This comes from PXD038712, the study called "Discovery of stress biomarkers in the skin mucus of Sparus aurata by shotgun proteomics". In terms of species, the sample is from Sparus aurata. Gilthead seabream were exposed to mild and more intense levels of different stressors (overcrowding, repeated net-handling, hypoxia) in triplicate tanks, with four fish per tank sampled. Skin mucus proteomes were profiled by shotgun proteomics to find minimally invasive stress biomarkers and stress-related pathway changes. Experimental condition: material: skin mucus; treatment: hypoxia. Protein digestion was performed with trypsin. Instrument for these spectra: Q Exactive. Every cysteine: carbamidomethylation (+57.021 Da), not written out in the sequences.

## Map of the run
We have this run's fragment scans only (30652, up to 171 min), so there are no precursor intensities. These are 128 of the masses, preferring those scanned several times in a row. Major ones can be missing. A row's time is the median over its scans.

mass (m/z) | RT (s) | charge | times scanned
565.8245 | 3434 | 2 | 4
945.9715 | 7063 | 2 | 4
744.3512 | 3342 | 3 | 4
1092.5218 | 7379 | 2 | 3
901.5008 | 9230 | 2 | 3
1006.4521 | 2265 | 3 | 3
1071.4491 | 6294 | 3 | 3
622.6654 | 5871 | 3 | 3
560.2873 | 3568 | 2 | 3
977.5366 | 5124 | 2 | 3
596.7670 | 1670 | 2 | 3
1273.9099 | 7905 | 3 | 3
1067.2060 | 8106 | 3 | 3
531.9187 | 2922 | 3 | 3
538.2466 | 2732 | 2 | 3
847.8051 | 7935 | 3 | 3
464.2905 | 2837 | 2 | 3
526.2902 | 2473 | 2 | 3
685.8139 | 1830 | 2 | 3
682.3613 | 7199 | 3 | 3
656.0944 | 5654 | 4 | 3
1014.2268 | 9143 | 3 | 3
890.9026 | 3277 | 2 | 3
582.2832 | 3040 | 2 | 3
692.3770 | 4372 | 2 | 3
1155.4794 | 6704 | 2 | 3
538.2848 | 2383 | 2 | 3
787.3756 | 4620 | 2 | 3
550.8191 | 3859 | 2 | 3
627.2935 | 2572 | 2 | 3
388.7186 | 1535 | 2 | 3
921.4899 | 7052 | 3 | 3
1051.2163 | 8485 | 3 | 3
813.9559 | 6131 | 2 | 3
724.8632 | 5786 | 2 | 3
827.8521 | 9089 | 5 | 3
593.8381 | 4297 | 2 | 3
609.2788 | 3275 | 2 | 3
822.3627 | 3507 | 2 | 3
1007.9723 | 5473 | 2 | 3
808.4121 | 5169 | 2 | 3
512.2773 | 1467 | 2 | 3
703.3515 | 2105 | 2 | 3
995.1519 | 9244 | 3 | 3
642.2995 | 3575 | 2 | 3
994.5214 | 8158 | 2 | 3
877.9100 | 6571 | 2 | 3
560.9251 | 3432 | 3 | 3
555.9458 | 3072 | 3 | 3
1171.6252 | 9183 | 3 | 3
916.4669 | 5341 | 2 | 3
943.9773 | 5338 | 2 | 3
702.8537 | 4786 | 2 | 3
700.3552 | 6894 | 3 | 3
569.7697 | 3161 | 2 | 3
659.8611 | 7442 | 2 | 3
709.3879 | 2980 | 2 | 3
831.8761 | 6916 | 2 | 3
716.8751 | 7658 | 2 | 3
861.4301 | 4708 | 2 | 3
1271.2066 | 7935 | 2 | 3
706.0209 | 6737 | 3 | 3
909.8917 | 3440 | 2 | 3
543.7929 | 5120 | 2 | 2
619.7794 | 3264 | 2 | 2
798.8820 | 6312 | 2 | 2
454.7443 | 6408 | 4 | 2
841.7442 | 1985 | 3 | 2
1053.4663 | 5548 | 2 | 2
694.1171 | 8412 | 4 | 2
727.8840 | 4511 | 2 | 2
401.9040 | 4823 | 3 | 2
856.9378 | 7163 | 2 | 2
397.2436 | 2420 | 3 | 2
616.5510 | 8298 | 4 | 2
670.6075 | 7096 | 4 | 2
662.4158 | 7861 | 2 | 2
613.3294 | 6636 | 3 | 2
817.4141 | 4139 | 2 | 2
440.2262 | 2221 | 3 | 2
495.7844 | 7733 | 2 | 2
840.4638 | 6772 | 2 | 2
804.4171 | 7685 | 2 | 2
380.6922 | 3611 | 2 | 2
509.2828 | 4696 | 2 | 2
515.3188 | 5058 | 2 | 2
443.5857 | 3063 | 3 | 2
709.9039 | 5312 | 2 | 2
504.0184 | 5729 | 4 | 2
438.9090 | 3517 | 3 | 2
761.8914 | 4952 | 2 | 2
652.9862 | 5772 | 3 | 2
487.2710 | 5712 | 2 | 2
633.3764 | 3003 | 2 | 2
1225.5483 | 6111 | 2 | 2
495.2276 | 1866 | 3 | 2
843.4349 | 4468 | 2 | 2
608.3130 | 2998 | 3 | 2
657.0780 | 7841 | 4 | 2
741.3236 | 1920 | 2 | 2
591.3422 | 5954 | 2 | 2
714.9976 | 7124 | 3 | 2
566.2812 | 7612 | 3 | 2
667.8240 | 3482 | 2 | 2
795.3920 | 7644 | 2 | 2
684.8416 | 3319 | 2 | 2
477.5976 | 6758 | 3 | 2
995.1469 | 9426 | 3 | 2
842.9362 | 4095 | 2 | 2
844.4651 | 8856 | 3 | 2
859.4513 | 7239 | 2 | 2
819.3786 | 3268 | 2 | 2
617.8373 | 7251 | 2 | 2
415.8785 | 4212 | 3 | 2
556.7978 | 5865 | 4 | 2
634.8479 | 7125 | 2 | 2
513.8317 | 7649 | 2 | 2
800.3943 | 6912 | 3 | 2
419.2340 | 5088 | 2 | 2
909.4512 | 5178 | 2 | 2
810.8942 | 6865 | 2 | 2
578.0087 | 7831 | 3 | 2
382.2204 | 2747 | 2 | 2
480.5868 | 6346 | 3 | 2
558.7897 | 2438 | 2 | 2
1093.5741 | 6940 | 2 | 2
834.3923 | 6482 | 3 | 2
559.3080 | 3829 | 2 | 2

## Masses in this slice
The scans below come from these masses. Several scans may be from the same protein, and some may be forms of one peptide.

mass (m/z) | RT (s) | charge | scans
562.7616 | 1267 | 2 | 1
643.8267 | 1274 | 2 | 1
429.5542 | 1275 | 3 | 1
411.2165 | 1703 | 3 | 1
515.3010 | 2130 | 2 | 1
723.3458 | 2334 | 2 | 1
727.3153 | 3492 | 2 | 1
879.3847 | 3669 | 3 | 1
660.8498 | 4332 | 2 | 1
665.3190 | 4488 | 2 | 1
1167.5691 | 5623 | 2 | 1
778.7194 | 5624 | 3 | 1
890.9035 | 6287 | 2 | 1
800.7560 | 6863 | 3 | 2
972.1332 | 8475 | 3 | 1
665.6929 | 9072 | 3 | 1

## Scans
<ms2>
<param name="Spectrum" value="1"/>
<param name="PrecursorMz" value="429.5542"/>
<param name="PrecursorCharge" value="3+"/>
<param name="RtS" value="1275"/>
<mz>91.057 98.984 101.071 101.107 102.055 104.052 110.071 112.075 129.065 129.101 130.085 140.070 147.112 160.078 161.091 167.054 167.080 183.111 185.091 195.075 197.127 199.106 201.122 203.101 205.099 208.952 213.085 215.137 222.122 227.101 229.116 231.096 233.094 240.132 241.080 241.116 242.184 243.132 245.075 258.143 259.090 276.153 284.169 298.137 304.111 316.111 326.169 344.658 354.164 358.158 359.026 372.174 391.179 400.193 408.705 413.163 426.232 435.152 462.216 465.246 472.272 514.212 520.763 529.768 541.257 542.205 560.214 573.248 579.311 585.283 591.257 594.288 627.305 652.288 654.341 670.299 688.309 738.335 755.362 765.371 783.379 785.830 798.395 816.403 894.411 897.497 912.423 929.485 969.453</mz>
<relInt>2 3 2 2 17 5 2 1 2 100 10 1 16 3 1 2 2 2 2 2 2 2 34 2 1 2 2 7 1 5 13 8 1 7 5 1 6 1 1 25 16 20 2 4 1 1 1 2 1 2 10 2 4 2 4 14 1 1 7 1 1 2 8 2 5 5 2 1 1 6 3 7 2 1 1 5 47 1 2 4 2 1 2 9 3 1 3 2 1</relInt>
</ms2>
Putative peptide: VEEIKPEADEK - 99%
Peak labels:
imm K	101.107
imm E	102.055
y_1-H2O	129.101
y_1-NH3	130.085
y_1	147.112
int. PE-CO	199.106
a_2	201.122
int. EI-CO	215.137
int. PE	227.101
b_2	229.116
int. EE-CO	231.096
int. EE-H2O	241.080
int. IK	242.184
int. EI	243.132
int. DE	245.075
y_2-H2O	258.143
int. EE	259.090
y_2	276.153
int. PEA	298.137
int. EAD	316.111
y_6 2+	344.658
int. EEI-H2O	354.164
b_3	358.158
int. EEI	372.174
y_3	391.179
y_7-NH3 2+	400.193
y_7 2+	408.705
int. PEAD	413.163
int. KPEA	426.232
y_4	462.216
y_8 2+	465.246
y_9-H2O 2+	520.763
y_9 2+	529.768
int. PEADE	542.205
y_5-H2O	573.248
y_10-H2O 2+	585.283
y_5	591.257
y_10 2+	594.288
y_6-H2O	670.299
y_6	688.309
y_7-H2O	798.395
y_7	816.403
y_8	929.485

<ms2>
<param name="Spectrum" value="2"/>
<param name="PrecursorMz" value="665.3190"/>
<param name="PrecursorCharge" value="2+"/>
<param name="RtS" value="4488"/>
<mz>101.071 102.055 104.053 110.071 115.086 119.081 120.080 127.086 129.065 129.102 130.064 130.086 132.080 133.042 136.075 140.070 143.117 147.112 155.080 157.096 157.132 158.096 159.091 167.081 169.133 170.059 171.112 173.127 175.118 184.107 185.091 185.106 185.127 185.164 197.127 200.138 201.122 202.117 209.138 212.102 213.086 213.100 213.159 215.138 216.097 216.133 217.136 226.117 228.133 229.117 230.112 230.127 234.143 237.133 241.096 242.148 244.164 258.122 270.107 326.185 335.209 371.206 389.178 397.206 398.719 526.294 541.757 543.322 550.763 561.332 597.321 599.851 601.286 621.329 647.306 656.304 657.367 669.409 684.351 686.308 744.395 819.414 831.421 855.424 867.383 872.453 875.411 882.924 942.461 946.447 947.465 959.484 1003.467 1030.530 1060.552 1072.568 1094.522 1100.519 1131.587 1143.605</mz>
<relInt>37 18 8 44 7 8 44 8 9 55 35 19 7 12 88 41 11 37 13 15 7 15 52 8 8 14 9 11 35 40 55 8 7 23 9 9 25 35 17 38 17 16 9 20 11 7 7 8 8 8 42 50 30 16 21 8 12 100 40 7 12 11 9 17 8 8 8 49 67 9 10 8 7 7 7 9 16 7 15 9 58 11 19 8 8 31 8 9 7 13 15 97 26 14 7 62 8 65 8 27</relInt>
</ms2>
Putative peptide: QTPGDFSSLYSK - 99%
Peak labels:
a_1	101.071
imm F	120.080
y_1-H2O	129.102
y_1-NH3	130.086
imm Y	136.075
y_1	147.112
a_2	202.117
b_2-H2O	212.102
b_2-NH3	213.086
y_2-H2O	216.133
b_2	230.112
y_2	234.143
int. PGD	270.107
y_3	397.206
y_10-H2O 2+	541.757
y_10 2+	550.763
y_5	597.321
y_11 2+	601.286
precursor-H2O 2+	656.304
y_6	684.351
y_7	831.421
y_8	946.447
y_9	1003.467
y_10	1100.519
Another precursor seems to contribute: WALSQSNPSALR (2+, m/z 665.35): y_1 175.118, b_2 258.122, b_3 371.206, y_5 543.322, y_6 657.367, y_7 744.395, y_8 872.453, y_9 959.484, y_10 1072.568, y_11 1143.605

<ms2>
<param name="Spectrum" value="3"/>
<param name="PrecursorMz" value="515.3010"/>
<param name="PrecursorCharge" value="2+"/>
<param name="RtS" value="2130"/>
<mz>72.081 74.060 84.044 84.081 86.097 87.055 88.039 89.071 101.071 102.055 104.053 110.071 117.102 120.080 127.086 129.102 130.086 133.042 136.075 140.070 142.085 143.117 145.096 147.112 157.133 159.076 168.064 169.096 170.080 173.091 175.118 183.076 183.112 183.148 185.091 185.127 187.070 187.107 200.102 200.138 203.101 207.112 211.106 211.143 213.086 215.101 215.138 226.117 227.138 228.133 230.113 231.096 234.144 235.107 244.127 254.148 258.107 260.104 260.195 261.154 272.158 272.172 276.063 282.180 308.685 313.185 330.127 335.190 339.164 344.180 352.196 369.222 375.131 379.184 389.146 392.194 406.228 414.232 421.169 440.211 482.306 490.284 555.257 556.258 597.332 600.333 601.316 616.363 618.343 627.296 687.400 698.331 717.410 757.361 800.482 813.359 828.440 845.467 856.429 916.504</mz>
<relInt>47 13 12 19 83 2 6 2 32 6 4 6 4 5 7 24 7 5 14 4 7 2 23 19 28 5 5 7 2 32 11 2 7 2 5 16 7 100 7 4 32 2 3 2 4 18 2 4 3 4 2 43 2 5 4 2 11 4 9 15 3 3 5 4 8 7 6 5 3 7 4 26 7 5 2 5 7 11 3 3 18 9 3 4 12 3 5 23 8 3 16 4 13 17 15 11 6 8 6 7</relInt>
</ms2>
Putative peptide: LAQVQTELK - 99%
Peak labels:
imm V	72.081
imm T	74.060
imm E-H2O	84.044
imm K-NH3	84.081
imm L/I	86.097
imm Q	101.071
imm E	102.055
y_1-H2O	129.102
y_1-NH3	130.086
y_1	147.112
a_2	157.133
b_2	185.127
y_2	260.195
b_3	313.185
y_7-H2O 2+	414.232
y_4	490.284
y_5-H2O	600.333
y_5-NH3	601.316
y_5	618.343
y_6	717.410
y_7-NH3	828.440
y_7	845.467
y_8	916.504
Another precursor seems to contribute: TEIAPIATSK (2+, m/z 515.79): b_2 231.096, y_2 234.144, y_3 335.190, b_3 344.180, y_4 406.228, y_6 616.363, y_7 687.400, y_8 800.482

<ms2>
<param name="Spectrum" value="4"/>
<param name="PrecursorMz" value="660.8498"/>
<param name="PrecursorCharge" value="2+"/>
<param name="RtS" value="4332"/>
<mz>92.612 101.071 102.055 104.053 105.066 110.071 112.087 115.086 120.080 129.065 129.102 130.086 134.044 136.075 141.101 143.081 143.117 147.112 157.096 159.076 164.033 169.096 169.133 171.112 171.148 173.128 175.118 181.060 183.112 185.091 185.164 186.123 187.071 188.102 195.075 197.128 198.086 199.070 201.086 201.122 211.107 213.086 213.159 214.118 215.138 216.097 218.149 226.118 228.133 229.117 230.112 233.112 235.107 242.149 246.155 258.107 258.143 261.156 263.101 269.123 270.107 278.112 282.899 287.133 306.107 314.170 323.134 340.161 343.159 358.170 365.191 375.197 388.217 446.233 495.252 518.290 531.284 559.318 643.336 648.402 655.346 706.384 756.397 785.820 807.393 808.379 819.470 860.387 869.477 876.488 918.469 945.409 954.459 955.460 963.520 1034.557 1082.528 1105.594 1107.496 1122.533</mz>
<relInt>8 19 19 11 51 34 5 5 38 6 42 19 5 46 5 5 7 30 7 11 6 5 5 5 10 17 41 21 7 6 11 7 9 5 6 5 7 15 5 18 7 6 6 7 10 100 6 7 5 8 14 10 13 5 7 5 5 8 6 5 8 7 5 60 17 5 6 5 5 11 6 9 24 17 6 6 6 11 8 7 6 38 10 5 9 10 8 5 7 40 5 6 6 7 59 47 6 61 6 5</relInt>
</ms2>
Putative peptide: SQAASGIFIAAER - 99%
Peak labels:
imm Q	101.071
imm E	102.055
imm R-NH3	112.087
int. AA-CO	115.086
imm F	120.080
int. AA	143.081
int. GI-CO	143.117
int. AS	159.076
int. GI	171.112
y_1	175.118
a_2	188.102
b_2-H2O	198.086
b_2-NH3	199.070
int. AE	201.086
b_2	216.097
int. AAS	230.112
int. SGI	258.143
int. IF	261.156
b_3-H2O	269.123
b_3-NH3	270.107
b_3	287.133
b_4-H2O	340.161
b_4	358.170
y_3	375.197
y_4	446.233
y_5	559.318
y_6	706.384
y_7	819.470
y_8	876.488
y_9	963.520
y_10	1034.557
y_11	1105.594

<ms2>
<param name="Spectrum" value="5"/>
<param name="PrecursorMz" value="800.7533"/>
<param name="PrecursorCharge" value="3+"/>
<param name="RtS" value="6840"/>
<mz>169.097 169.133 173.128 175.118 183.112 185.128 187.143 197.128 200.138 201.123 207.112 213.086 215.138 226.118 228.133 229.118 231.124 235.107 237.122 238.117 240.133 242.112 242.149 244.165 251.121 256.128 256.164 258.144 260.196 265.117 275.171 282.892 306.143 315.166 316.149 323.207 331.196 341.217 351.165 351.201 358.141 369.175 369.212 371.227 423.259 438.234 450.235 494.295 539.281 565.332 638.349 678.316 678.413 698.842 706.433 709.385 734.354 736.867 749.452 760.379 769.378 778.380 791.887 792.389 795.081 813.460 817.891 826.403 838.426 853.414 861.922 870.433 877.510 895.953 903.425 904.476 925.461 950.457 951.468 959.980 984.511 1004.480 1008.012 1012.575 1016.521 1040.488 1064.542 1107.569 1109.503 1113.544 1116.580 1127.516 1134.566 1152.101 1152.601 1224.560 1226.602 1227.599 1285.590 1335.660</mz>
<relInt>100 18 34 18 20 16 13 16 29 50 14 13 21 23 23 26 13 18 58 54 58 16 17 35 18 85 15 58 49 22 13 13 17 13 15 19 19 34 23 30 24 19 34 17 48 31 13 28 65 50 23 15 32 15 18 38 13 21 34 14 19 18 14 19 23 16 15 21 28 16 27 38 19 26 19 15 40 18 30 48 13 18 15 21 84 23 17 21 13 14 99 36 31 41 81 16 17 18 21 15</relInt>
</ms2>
Putative peptide: PASILQEREEQNQQAIAAYLK - 98%
Peak labels:
b_2	169.097
a_3	228.133
b_3-H2O	238.117
b_3	256.128
int. AIA	256.164
y_2	260.196
int. AAY	306.143
y_6-NH3 2+	331.196
a_4	341.217
b_4-H2O	351.201
b_4	369.212
y_3	423.259
y_4	494.295
y_5	565.332
y_6	678.413
y_7	749.452
precursor-NH3 3+	795.081
b_14-NH3 2+	817.891
b_14 2+	826.403
b_15-NH3 2+	853.414
b_15 2+	861.922
y_8	877.510
y_15 2+	895.953
y_16-NH3 2+	951.468
y_16 2+	959.980
y_17-NH3 2+	1008.012
y_17 2+	1016.521
y_18-NH3 2+	1064.542
y_19-H2O 2+	1107.569
y_19 2+	1116.580
y_20 2+	1152.101
y_20 2+ 13C	1152.601

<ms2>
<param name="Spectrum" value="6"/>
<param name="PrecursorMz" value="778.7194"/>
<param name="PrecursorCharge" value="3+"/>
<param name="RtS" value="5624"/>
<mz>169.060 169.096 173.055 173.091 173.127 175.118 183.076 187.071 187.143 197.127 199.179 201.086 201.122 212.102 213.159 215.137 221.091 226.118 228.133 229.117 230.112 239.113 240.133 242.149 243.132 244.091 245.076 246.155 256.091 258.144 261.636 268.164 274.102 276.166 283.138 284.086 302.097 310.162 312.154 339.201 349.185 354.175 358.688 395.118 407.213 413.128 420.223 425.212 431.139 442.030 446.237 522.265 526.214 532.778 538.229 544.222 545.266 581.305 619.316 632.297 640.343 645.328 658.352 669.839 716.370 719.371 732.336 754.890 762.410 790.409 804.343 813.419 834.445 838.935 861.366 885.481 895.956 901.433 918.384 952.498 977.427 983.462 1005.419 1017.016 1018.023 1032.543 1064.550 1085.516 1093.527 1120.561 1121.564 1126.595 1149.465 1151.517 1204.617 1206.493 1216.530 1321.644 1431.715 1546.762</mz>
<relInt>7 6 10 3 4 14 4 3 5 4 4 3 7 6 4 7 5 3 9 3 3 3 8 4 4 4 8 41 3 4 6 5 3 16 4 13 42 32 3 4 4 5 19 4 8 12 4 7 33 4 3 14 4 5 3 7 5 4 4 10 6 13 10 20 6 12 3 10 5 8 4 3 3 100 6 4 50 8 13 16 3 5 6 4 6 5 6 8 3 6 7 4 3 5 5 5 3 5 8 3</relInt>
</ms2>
Putative peptide: (+42.01)-SGDELNPAAVPRPVEDVQGDAR - 99%
Peak labels:
b_2-H2O	169.060
int. GD	173.055
y_1	175.118
b_2	187.071
int. VP	197.127
int. VE-CO	201.122
int. NP	212.102
int. EL-CO	215.137
int. LN	228.133
int. VE	229.117
int. AAV	242.149
int. EL	243.132
int. GDA	244.091
int. DE	245.076
y_2	246.155
int. AVP	268.164
a_3	274.102
int. NPA	283.138
b_3-H2O	284.086
b_3	302.097
int. PAAV	339.201
b_4-H2O	413.128
b_4	431.139
b_5-H2O	526.214
b_5	544.222
y_6	645.328
y_12 2+	669.839
y_13 2+	719.371
y_14 2+	754.890
y_15 2+	790.409
y_16 2+	838.935
y_17 2+	895.956
y_18 2+	952.498
y_19 2+	1017.016
y_10	1085.516
y_12-NH3	1321.644
Another precursor seems to contribute: APAGGAPPPPPPGPPPPPMDLGGSSGGGDSGPDTR (4+, m/z 779.37): b_2 169.096, b_3 240.133, y_2 276.166, b_5 354.175, b_6 425.212, b_7 522.265, y_5 545.266, b_8 619.316, y_6 632.297, b_9 716.370, y_8 804.343, b_10 813.419, y_9 861.366, y_10 918.384, y_11 1005.419, b_13 1064.550, y_13 1149.465, y_14 1206.493

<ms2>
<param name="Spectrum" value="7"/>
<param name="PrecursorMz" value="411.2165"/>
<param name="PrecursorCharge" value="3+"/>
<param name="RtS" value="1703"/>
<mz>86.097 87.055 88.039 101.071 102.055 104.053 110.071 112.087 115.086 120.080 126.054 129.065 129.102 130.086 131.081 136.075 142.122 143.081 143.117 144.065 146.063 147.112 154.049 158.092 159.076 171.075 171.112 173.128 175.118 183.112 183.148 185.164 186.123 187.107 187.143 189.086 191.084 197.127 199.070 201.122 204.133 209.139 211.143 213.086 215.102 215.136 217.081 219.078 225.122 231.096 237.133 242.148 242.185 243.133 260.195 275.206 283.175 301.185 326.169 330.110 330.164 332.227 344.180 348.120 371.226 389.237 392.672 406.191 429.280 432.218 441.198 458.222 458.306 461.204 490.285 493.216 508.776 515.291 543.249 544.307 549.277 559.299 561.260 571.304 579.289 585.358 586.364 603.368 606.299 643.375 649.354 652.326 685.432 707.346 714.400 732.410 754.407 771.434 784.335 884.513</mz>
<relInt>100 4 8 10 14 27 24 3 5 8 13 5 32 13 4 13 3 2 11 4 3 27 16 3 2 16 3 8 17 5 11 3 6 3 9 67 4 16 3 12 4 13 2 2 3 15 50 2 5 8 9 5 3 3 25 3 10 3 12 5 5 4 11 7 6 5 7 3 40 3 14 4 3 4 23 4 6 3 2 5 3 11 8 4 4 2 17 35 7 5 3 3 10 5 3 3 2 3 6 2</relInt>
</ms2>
Putative peptide: MSELQVDPGKK - 99%
Peak labels:
imm L/I	86.097
imm D	88.039
imm Q	101.071
imm E	102.055
imm M	104.053
y_1-H2O	129.102
y_1-NH3	130.086
y_1	147.112
a_2	191.084
b_2	219.078
y_2	275.206
int. PGK	283.175
b_3-H2O	330.110
int. SEL	330.164
y_3	332.227
b_3	348.120
y_4	429.280
int. SELQ	458.222
b_4	461.204
y_5	544.307
y_6	643.375
y_7-NH3	754.407
y_7	771.434
y_8	884.513

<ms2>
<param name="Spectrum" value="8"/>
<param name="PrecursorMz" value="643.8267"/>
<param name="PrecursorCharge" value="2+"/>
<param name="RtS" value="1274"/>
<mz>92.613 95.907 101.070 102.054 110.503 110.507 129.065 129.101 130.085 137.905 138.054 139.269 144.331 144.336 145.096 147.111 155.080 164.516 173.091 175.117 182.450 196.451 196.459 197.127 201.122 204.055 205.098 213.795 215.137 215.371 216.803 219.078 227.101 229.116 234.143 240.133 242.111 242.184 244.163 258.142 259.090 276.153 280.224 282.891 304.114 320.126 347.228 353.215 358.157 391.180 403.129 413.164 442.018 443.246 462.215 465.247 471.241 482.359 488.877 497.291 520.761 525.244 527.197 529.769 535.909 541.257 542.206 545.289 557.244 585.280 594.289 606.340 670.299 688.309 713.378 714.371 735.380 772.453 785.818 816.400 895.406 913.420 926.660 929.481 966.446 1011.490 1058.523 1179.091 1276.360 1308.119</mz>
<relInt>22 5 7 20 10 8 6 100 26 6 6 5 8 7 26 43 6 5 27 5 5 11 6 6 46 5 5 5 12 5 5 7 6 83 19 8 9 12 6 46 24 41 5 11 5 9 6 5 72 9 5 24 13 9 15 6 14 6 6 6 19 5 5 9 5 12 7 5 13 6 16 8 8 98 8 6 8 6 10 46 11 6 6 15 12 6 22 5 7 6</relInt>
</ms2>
The same neutral mass as scan 1, at another charge and at about the same time. Shared peaks include scan 1's y_3, y_4, y_6, y_7, y_8, y_8 2+, y_9 2+ and y_10 2+.
Putative peptide: VEEIKPEADEK - 99%
Peak labels:
imm E	102.054
y_1-H2O	129.101
y_1-NH3	130.085
y_1	147.111
a_2	201.122
int. PE	227.101
b_2	229.116
int. IK	242.184
y_2-H2O	258.142
int. EE	259.090
y_2	276.153
b_3	358.157
y_3	391.180
int. PEAD	413.164
a_4	443.246
y_4	462.215
y_8 2+	465.247
b_4	471.241
y_9-H2O 2+	520.761
y_9 2+	529.769
int. PEADE	542.206
y_10-H2O 2+	585.280
y_10 2+	594.289
y_6-H2O	670.299
y_6	688.309
y_7	816.400
y_8	929.481
b_9	1011.490
y_9	1058.523

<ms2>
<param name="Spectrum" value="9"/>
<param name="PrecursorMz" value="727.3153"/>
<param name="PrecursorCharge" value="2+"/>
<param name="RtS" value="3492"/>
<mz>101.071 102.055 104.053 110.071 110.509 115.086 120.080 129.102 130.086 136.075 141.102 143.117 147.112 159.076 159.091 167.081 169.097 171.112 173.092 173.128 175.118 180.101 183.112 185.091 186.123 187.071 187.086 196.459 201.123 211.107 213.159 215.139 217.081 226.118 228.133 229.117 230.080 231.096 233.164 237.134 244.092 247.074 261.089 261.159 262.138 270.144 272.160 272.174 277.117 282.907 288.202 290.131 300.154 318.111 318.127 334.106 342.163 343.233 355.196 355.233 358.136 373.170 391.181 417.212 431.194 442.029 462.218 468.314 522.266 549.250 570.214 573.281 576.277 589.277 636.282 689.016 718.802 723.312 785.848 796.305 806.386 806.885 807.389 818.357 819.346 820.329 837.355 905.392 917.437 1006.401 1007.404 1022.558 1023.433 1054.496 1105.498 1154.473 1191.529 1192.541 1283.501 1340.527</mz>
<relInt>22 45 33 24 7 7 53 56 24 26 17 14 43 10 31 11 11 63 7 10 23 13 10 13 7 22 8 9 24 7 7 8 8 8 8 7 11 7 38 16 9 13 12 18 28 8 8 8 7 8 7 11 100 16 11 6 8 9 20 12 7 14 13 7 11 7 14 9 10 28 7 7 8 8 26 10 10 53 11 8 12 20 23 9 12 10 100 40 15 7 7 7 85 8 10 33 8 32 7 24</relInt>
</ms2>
Putative peptide: LGEMWNSSSAEDK - 99%
Peak labels:
imm E	102.055
imm M	104.053
y_1-H2O	129.102
y_1-NH3	130.086
a_2	143.117
y_1	147.112
int. SA	159.076
imm W	159.091
b_2	171.112
int. GE	187.071
int. EM	261.089
y_2	262.138
a_3	272.160
int. MW-CO	290.131
b_3	300.154
int. GEM	318.111
int. MW	318.127
y_3-H2O	373.170
y_3	391.181
b_4	431.194
y_4	462.218
y_5	549.250
y_6	636.282
precursor-NH3 2+	718.802
y_7	723.312
y_8-H2O	819.346
y_8-NH3	820.329
y_8	837.355
y_9-NH3	1006.401
y_9-NH3 13C	1007.404
y_9	1023.433
y_10	1154.473
y_12	1340.527

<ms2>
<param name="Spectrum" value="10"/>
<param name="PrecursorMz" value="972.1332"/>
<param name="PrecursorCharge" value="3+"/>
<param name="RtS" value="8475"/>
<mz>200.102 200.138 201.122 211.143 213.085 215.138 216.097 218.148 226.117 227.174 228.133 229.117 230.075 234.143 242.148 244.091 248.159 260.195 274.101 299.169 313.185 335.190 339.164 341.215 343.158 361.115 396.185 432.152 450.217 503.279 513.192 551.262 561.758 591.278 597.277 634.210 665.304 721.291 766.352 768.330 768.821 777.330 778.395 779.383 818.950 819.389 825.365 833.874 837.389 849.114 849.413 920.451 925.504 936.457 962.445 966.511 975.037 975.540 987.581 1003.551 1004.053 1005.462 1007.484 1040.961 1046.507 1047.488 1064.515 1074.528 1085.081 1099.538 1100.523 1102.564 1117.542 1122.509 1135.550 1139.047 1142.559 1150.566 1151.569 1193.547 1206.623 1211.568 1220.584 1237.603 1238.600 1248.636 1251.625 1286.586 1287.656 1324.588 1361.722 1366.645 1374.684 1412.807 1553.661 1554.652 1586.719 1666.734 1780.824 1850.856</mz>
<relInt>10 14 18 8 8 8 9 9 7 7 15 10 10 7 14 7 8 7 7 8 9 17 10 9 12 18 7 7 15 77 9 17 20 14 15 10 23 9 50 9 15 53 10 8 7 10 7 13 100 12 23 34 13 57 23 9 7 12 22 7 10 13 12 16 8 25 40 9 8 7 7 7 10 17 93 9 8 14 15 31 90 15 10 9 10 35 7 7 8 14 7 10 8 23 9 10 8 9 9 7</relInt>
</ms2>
Putative peptide: ILGHNNEAASDAMNDLLAQVATNTDSTK - 99%
Peak labels:
int. AQ	200.102
int. QV-CO	200.138
int. DL-CO	201.122
int. TN	216.097
b_2	227.174
int. QV	228.133
int. DL	229.117
int. ND	230.075
int. NE	244.091
y_2	248.159
int. ASD	274.101
int. AQV	299.169
int. LAQ	313.185
y_3	335.190
int. NDL	343.158
int. MND	361.115
int. DAMN	432.152
y_4	450.217
y_5	551.262
b_11 2+	561.758
b_12 2+	597.277
y_6	665.304
y_7	766.352
b_15-H2O 2+	768.330
b_15-NH3 2+	768.821
b_15 2+	777.330
b_16-NH3 2+	825.365
b_16 2+	833.874
y_8	837.389
b_8	849.413
b_9	920.451
y_9	936.457
b_10	1007.484
y_10-H2O	1046.507
y_10-NH3	1047.488
y_10	1064.515
y_11-H2O	1117.542
b_11	1122.509
y_11	1135.550
b_12	1193.547
y_12	1248.636
b_13	1324.588
y_13	1361.722
b_15	1553.661
b_15 13C	1554.652
b_16	1666.734
b_18	1850.856

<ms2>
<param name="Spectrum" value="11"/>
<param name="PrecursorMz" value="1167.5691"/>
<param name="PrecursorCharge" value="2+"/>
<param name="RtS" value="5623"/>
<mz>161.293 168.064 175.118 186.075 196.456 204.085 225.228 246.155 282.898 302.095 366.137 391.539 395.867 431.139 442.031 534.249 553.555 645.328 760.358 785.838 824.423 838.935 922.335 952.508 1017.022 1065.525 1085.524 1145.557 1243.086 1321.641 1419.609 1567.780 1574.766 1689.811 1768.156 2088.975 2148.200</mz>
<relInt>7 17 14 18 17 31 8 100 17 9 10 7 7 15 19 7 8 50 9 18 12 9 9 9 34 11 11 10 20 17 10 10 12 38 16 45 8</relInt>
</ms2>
Same neutral mass as scan 6, at another charge and at about the same time. Shared peaks include scan 6's b_4, y_1, y_2, y_6, y_10, y_16 2+, y_18 2+ and y_19 2+.
Putative peptide: (+42.01)-SGDELNPAAVPRPVEDVQGDAR - 90%
Peak labels:
y_1	175.118
y_2	246.155
b_3	302.095
b_4	431.139
y_6	645.328
y_7	760.358
y_16 2+	838.935
y_18 2+	952.508
y_19 2+	1017.022
y_20-H2O 2+	1065.525
y_10	1085.524
y_12-NH3	1321.641
b_15	1574.766
b_16	1689.811
b_20	2088.975

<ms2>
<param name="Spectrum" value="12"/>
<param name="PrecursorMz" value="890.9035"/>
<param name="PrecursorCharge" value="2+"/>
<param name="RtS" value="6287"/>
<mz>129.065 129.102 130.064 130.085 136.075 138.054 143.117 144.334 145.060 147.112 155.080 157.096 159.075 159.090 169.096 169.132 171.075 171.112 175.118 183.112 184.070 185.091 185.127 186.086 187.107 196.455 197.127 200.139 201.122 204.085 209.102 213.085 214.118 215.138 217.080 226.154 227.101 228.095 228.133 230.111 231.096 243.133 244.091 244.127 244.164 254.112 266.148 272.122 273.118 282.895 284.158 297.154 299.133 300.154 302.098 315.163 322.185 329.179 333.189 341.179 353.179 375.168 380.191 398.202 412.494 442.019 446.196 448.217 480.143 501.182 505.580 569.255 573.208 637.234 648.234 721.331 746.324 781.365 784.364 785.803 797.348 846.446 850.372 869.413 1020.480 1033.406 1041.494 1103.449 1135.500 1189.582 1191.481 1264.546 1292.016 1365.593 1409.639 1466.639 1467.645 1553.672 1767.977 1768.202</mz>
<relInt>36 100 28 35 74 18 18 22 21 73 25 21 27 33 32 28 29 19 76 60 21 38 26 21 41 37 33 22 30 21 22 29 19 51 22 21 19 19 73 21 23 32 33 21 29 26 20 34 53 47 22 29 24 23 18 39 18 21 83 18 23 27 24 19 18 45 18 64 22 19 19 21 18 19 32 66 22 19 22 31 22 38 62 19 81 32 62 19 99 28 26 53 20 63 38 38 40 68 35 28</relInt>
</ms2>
Putative peptide: GAVSTTEDGLECLDWK - 99%
Peak labels:
b_2	129.065
y_1-H2O	129.102
y_1-NH3	130.085
y_1	147.112
imm W	159.090
a_3	200.139
b_3	228.133
b_4-H2O	297.154
int. GLE	300.154
int. EDG	302.098
b_4	315.163
y_2	333.189
b_5-H2O	398.202
y_3	448.217
y_5	721.331
y_6	850.372
y_8	1020.480
y_9	1135.500
y_10	1264.546
y_11	1365.593
y_12	1466.639
y_12 13C	1467.645
y_13	1553.672

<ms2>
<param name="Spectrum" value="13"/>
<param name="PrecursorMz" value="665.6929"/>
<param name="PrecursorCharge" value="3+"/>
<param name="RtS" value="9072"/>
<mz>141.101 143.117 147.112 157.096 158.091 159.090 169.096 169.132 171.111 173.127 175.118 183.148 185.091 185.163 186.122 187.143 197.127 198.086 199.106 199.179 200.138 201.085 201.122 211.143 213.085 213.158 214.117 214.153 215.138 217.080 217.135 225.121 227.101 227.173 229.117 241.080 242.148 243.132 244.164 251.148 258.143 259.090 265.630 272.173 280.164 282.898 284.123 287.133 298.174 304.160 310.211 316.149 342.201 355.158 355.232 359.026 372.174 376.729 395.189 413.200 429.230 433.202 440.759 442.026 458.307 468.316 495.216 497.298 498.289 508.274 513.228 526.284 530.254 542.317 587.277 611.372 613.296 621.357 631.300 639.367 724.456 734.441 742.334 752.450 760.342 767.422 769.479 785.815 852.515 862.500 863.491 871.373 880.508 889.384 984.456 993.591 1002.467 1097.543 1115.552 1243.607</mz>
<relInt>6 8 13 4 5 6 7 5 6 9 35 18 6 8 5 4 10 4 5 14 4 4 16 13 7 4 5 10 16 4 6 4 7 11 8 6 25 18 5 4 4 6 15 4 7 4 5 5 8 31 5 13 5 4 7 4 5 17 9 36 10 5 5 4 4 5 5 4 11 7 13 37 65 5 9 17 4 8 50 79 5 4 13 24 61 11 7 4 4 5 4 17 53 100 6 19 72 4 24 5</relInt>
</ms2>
Putative peptide: PLSDLLLQILEETPEER - 99%
Peak labels:
y_1-NH3	158.091
int. TP-CO	171.111
int. LS-CO	173.127
y_1	175.118
a_2	183.148
int. TP	199.106
int. LL-CO	199.179
int. LS	201.122
b_2	211.143
int. LQ-CO	214.153
int. LE-CO	215.138
int. LE-H2O	225.121
int. PE	227.101
int. LL	227.173
int. DL	229.117
int. EE-H2O	241.080
int. LQ	242.148
int. LE	243.132
int. EE	259.090
y_4 2+	265.630
b_3-H2O	280.164
y_2-NH3	287.133
b_3	298.174
y_2	304.160
int. LSD	316.149
int. DLL	342.201
int. LLQ	355.232
int. LEE	372.174
b_4-H2O	395.189
b_4	413.200
int. LSDL	429.230
y_3	433.202
int. LLLQ	468.316
a_5	498.289
b_5-H2O	508.274
y_4-NH3	513.228
b_5	526.284
y_4	530.254
a_6	611.372
y_5-H2O	613.296
b_6-H2O	621.357
y_5	631.300
b_6	639.367
a_7	724.456
b_7-H2O	734.441
y_6-H2O	742.334
b_7	752.450
y_6	760.342
a_8	852.515
b_8-H2O	862.500
y_7-H2O	871.373
b_8	880.508
y_7	889.384
y_8-H2O	984.456
b_9	993.591
y_8	1002.467
y_9-H2O	1097.543
y_9	1115.552
y_10	1243.607

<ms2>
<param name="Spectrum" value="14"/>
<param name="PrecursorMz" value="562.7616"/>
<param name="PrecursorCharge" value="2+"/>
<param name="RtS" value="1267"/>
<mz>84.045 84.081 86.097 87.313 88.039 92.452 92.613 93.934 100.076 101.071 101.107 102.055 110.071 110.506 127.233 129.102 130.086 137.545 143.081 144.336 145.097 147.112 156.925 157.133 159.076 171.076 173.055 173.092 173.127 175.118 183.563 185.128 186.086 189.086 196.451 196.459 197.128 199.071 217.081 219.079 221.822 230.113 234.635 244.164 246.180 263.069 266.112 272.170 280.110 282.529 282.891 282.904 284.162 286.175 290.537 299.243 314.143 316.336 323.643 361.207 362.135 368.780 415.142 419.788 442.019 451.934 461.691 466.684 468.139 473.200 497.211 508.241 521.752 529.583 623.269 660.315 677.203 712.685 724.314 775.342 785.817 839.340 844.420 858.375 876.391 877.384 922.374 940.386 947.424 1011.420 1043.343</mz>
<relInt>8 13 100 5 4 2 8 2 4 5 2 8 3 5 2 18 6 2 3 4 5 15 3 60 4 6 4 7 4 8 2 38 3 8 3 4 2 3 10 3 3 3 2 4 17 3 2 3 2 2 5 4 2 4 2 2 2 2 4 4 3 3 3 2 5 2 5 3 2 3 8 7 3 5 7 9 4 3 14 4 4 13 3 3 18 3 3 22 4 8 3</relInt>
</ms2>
Putative peptide: LATDTDM(+15.99)DVK - 99%
Peak labels:
imm K-NH3	84.081
imm L/I	86.097
imm D	88.039
imm K	101.107
y_1-H2O	129.102
y_1-NH3	130.086
int. AT-CO	145.097
y_1	147.112
a_2	157.133
int. AT	173.092
b_2	185.128
int. TD-CO	189.086
int. TD-H2O	199.071
int. TD	217.081
y_2	246.180
int. DM(+15.99)	263.069
b_3	286.175
y_3	361.207
int. M(+15.99)DV	362.135
y_8-H2O 2+	461.691
y_9-H2O 2+	497.211
y_4	508.241
y_5	623.269
y_6-CH4SO	660.315
y_6	724.314
y_7-CH4SO	775.342
y_7	839.340
y_8-CH4SO	876.391
y_8-H2O	922.374
y_8	940.386
y_9-CH4SO	947.424
y_9	1011.420

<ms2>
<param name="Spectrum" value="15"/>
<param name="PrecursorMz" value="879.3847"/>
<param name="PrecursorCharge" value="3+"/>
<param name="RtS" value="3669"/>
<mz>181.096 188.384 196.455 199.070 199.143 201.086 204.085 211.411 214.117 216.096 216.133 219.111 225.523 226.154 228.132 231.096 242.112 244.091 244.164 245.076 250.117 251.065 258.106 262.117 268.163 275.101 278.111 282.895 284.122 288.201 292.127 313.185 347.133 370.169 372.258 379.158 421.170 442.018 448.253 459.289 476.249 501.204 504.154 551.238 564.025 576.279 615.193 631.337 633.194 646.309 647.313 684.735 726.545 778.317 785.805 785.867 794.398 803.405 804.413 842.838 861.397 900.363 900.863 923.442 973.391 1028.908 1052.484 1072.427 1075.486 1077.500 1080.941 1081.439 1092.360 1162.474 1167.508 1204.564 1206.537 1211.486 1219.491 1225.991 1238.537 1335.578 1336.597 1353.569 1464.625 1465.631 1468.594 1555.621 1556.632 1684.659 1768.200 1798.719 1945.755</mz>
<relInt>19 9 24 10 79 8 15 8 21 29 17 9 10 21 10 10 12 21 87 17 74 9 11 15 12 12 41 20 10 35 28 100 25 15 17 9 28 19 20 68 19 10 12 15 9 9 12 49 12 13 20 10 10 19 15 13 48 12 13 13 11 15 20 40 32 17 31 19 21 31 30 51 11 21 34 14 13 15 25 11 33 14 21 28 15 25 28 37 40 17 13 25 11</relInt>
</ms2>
Putative peptide: VVNYSQFNESDDADEEYGDSKPK - 99%
Peak labels:
b_2	199.143
int. VN	214.117
int. SQ	216.096
int. SK	216.133
y_2-H2O	226.154
int. NE	244.091
y_2	244.164
int. DE	245.076
int. NY-CO	250.117
int. FN	262.117
int. NY	278.111
b_3	313.185
y_3	372.258
int. YSQ	379.158
a_4	448.253
y_4	459.289
b_4	476.249
y_6	631.337
y_14 2+	778.317
y_7	794.398
y_15 2+	842.838
y_8	923.442
y_17 2+	973.391
y_18-NH3 2+	1028.908
y_9	1052.484
y_19-NH3 2+	1072.427
y_19 2+	1080.941
y_19 2+ 13C	1081.439
y_20 2+	1162.474
y_10	1167.508
y_21 2+	1219.491
y_11	1238.537
y_12	1353.569
y_13	1468.594
y_14	1555.621
y_14 13C	1556.632
y_15	1684.659
y_16	1798.719

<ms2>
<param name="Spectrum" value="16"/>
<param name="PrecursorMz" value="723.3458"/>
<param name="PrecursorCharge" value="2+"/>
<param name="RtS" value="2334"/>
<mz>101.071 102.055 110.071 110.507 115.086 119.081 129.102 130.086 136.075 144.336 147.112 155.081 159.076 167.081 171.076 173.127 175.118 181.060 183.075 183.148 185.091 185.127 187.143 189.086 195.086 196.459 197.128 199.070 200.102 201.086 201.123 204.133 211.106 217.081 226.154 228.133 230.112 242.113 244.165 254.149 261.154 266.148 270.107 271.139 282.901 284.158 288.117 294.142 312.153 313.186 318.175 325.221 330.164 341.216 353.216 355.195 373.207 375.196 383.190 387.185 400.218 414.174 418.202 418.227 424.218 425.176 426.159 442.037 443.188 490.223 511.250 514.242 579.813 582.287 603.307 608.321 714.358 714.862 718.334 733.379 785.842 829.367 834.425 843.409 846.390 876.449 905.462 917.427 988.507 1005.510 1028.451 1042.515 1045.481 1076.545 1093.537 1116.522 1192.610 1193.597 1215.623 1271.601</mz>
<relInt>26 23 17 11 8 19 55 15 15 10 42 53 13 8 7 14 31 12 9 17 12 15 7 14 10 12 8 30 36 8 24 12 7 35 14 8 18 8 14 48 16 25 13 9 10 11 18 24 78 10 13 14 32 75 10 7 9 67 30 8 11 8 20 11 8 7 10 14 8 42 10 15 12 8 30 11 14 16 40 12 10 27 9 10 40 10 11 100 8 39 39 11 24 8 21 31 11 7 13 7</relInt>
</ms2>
Putative peptide: ESLAQAQDIDGGGGK - 99%
Peak labels:
imm Q	101.071
a_1	102.055
y_1-H2O	129.102
y_1-NH3	130.086
y_1	147.112
int. SL-CO	173.127
int. LA	185.127
a_2	189.086
b_2-H2O	199.070
int. AQ	200.102
int. SL	201.123
y_2	204.133
b_2	217.081
y_3	261.154
int. AQA	271.139
b_3-H2O	312.153
int. LAQ	313.186
y_4	318.175
b_3	330.164
y_5	375.196
b_4-H2O	383.190
int. SLAQ	400.218
int. QAQD	443.188
y_6	490.223
b_5-H2O	511.250
y_11-H2O 2+	514.242
b_6-H2O	582.287
y_7	603.307
y_8	718.334
y_9-NH3	829.367
y_9	846.390
y_10	917.427
y_11-NH3	1028.451
y_11	1045.481
y_12	1116.522

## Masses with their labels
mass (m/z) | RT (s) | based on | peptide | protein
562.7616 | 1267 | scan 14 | LATDTDM(+15.99)DVK | PPP2R1B
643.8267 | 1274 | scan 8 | VEEIKPEADEK | G3BP2
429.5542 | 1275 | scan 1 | VEEIKPEADEK | G3BP2
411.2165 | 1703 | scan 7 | MSELQVDPGKK | TARS1
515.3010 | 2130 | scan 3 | LAQVQTELK | GALK2
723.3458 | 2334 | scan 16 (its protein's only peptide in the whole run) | ESLAQAQDIDGGGGK | UBAP1 (rests on one peptide)
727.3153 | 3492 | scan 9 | LGEMWNSSSAEDK | hmgb1b
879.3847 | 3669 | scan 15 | VVNYSQFNESDDADEEYGDSKPK | NUCKS1
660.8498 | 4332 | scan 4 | SQAASGIFIAAER | AP1G2
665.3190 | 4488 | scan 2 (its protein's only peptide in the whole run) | QTPGDFSSLYSK | gad3 (rests on one peptide)
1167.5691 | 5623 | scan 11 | (+42.01)-SGDELNPAAVPRPVEDVQGDAR | PAFAH1B2
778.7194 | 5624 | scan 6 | (+42.01)-SGDELNPAAVPRPVEDVQGDAR | PAFAH1B2
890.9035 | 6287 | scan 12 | GAVSTTEDGLECLDWK | trypsin (A0A671WWD0)
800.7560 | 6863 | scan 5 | PASILQEREEQNQQAIAAYLK | EIF3A
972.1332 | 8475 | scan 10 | ILGHNNEAASDAMNDLLAQVATNTDSTK | AP1G2
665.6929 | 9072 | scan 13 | PLSDLLLQILEETPEER | PAFAH1B2

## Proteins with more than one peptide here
- Scans 4 and 10: 2 peptides of AP-1 complex subunit gamma (AP1G2, A0A671XF01). These scans cover residues 255-282 and 398-410 of its 799 residues.
- Scans 6, 11 and 13: 2 peptides of Platelet-activating factor acetylhydrolase IB subunit alpha2 (PAFAH1B2, A0A671X4V7). These scans cover residues 2-23 and 208-224 of its 229 residues.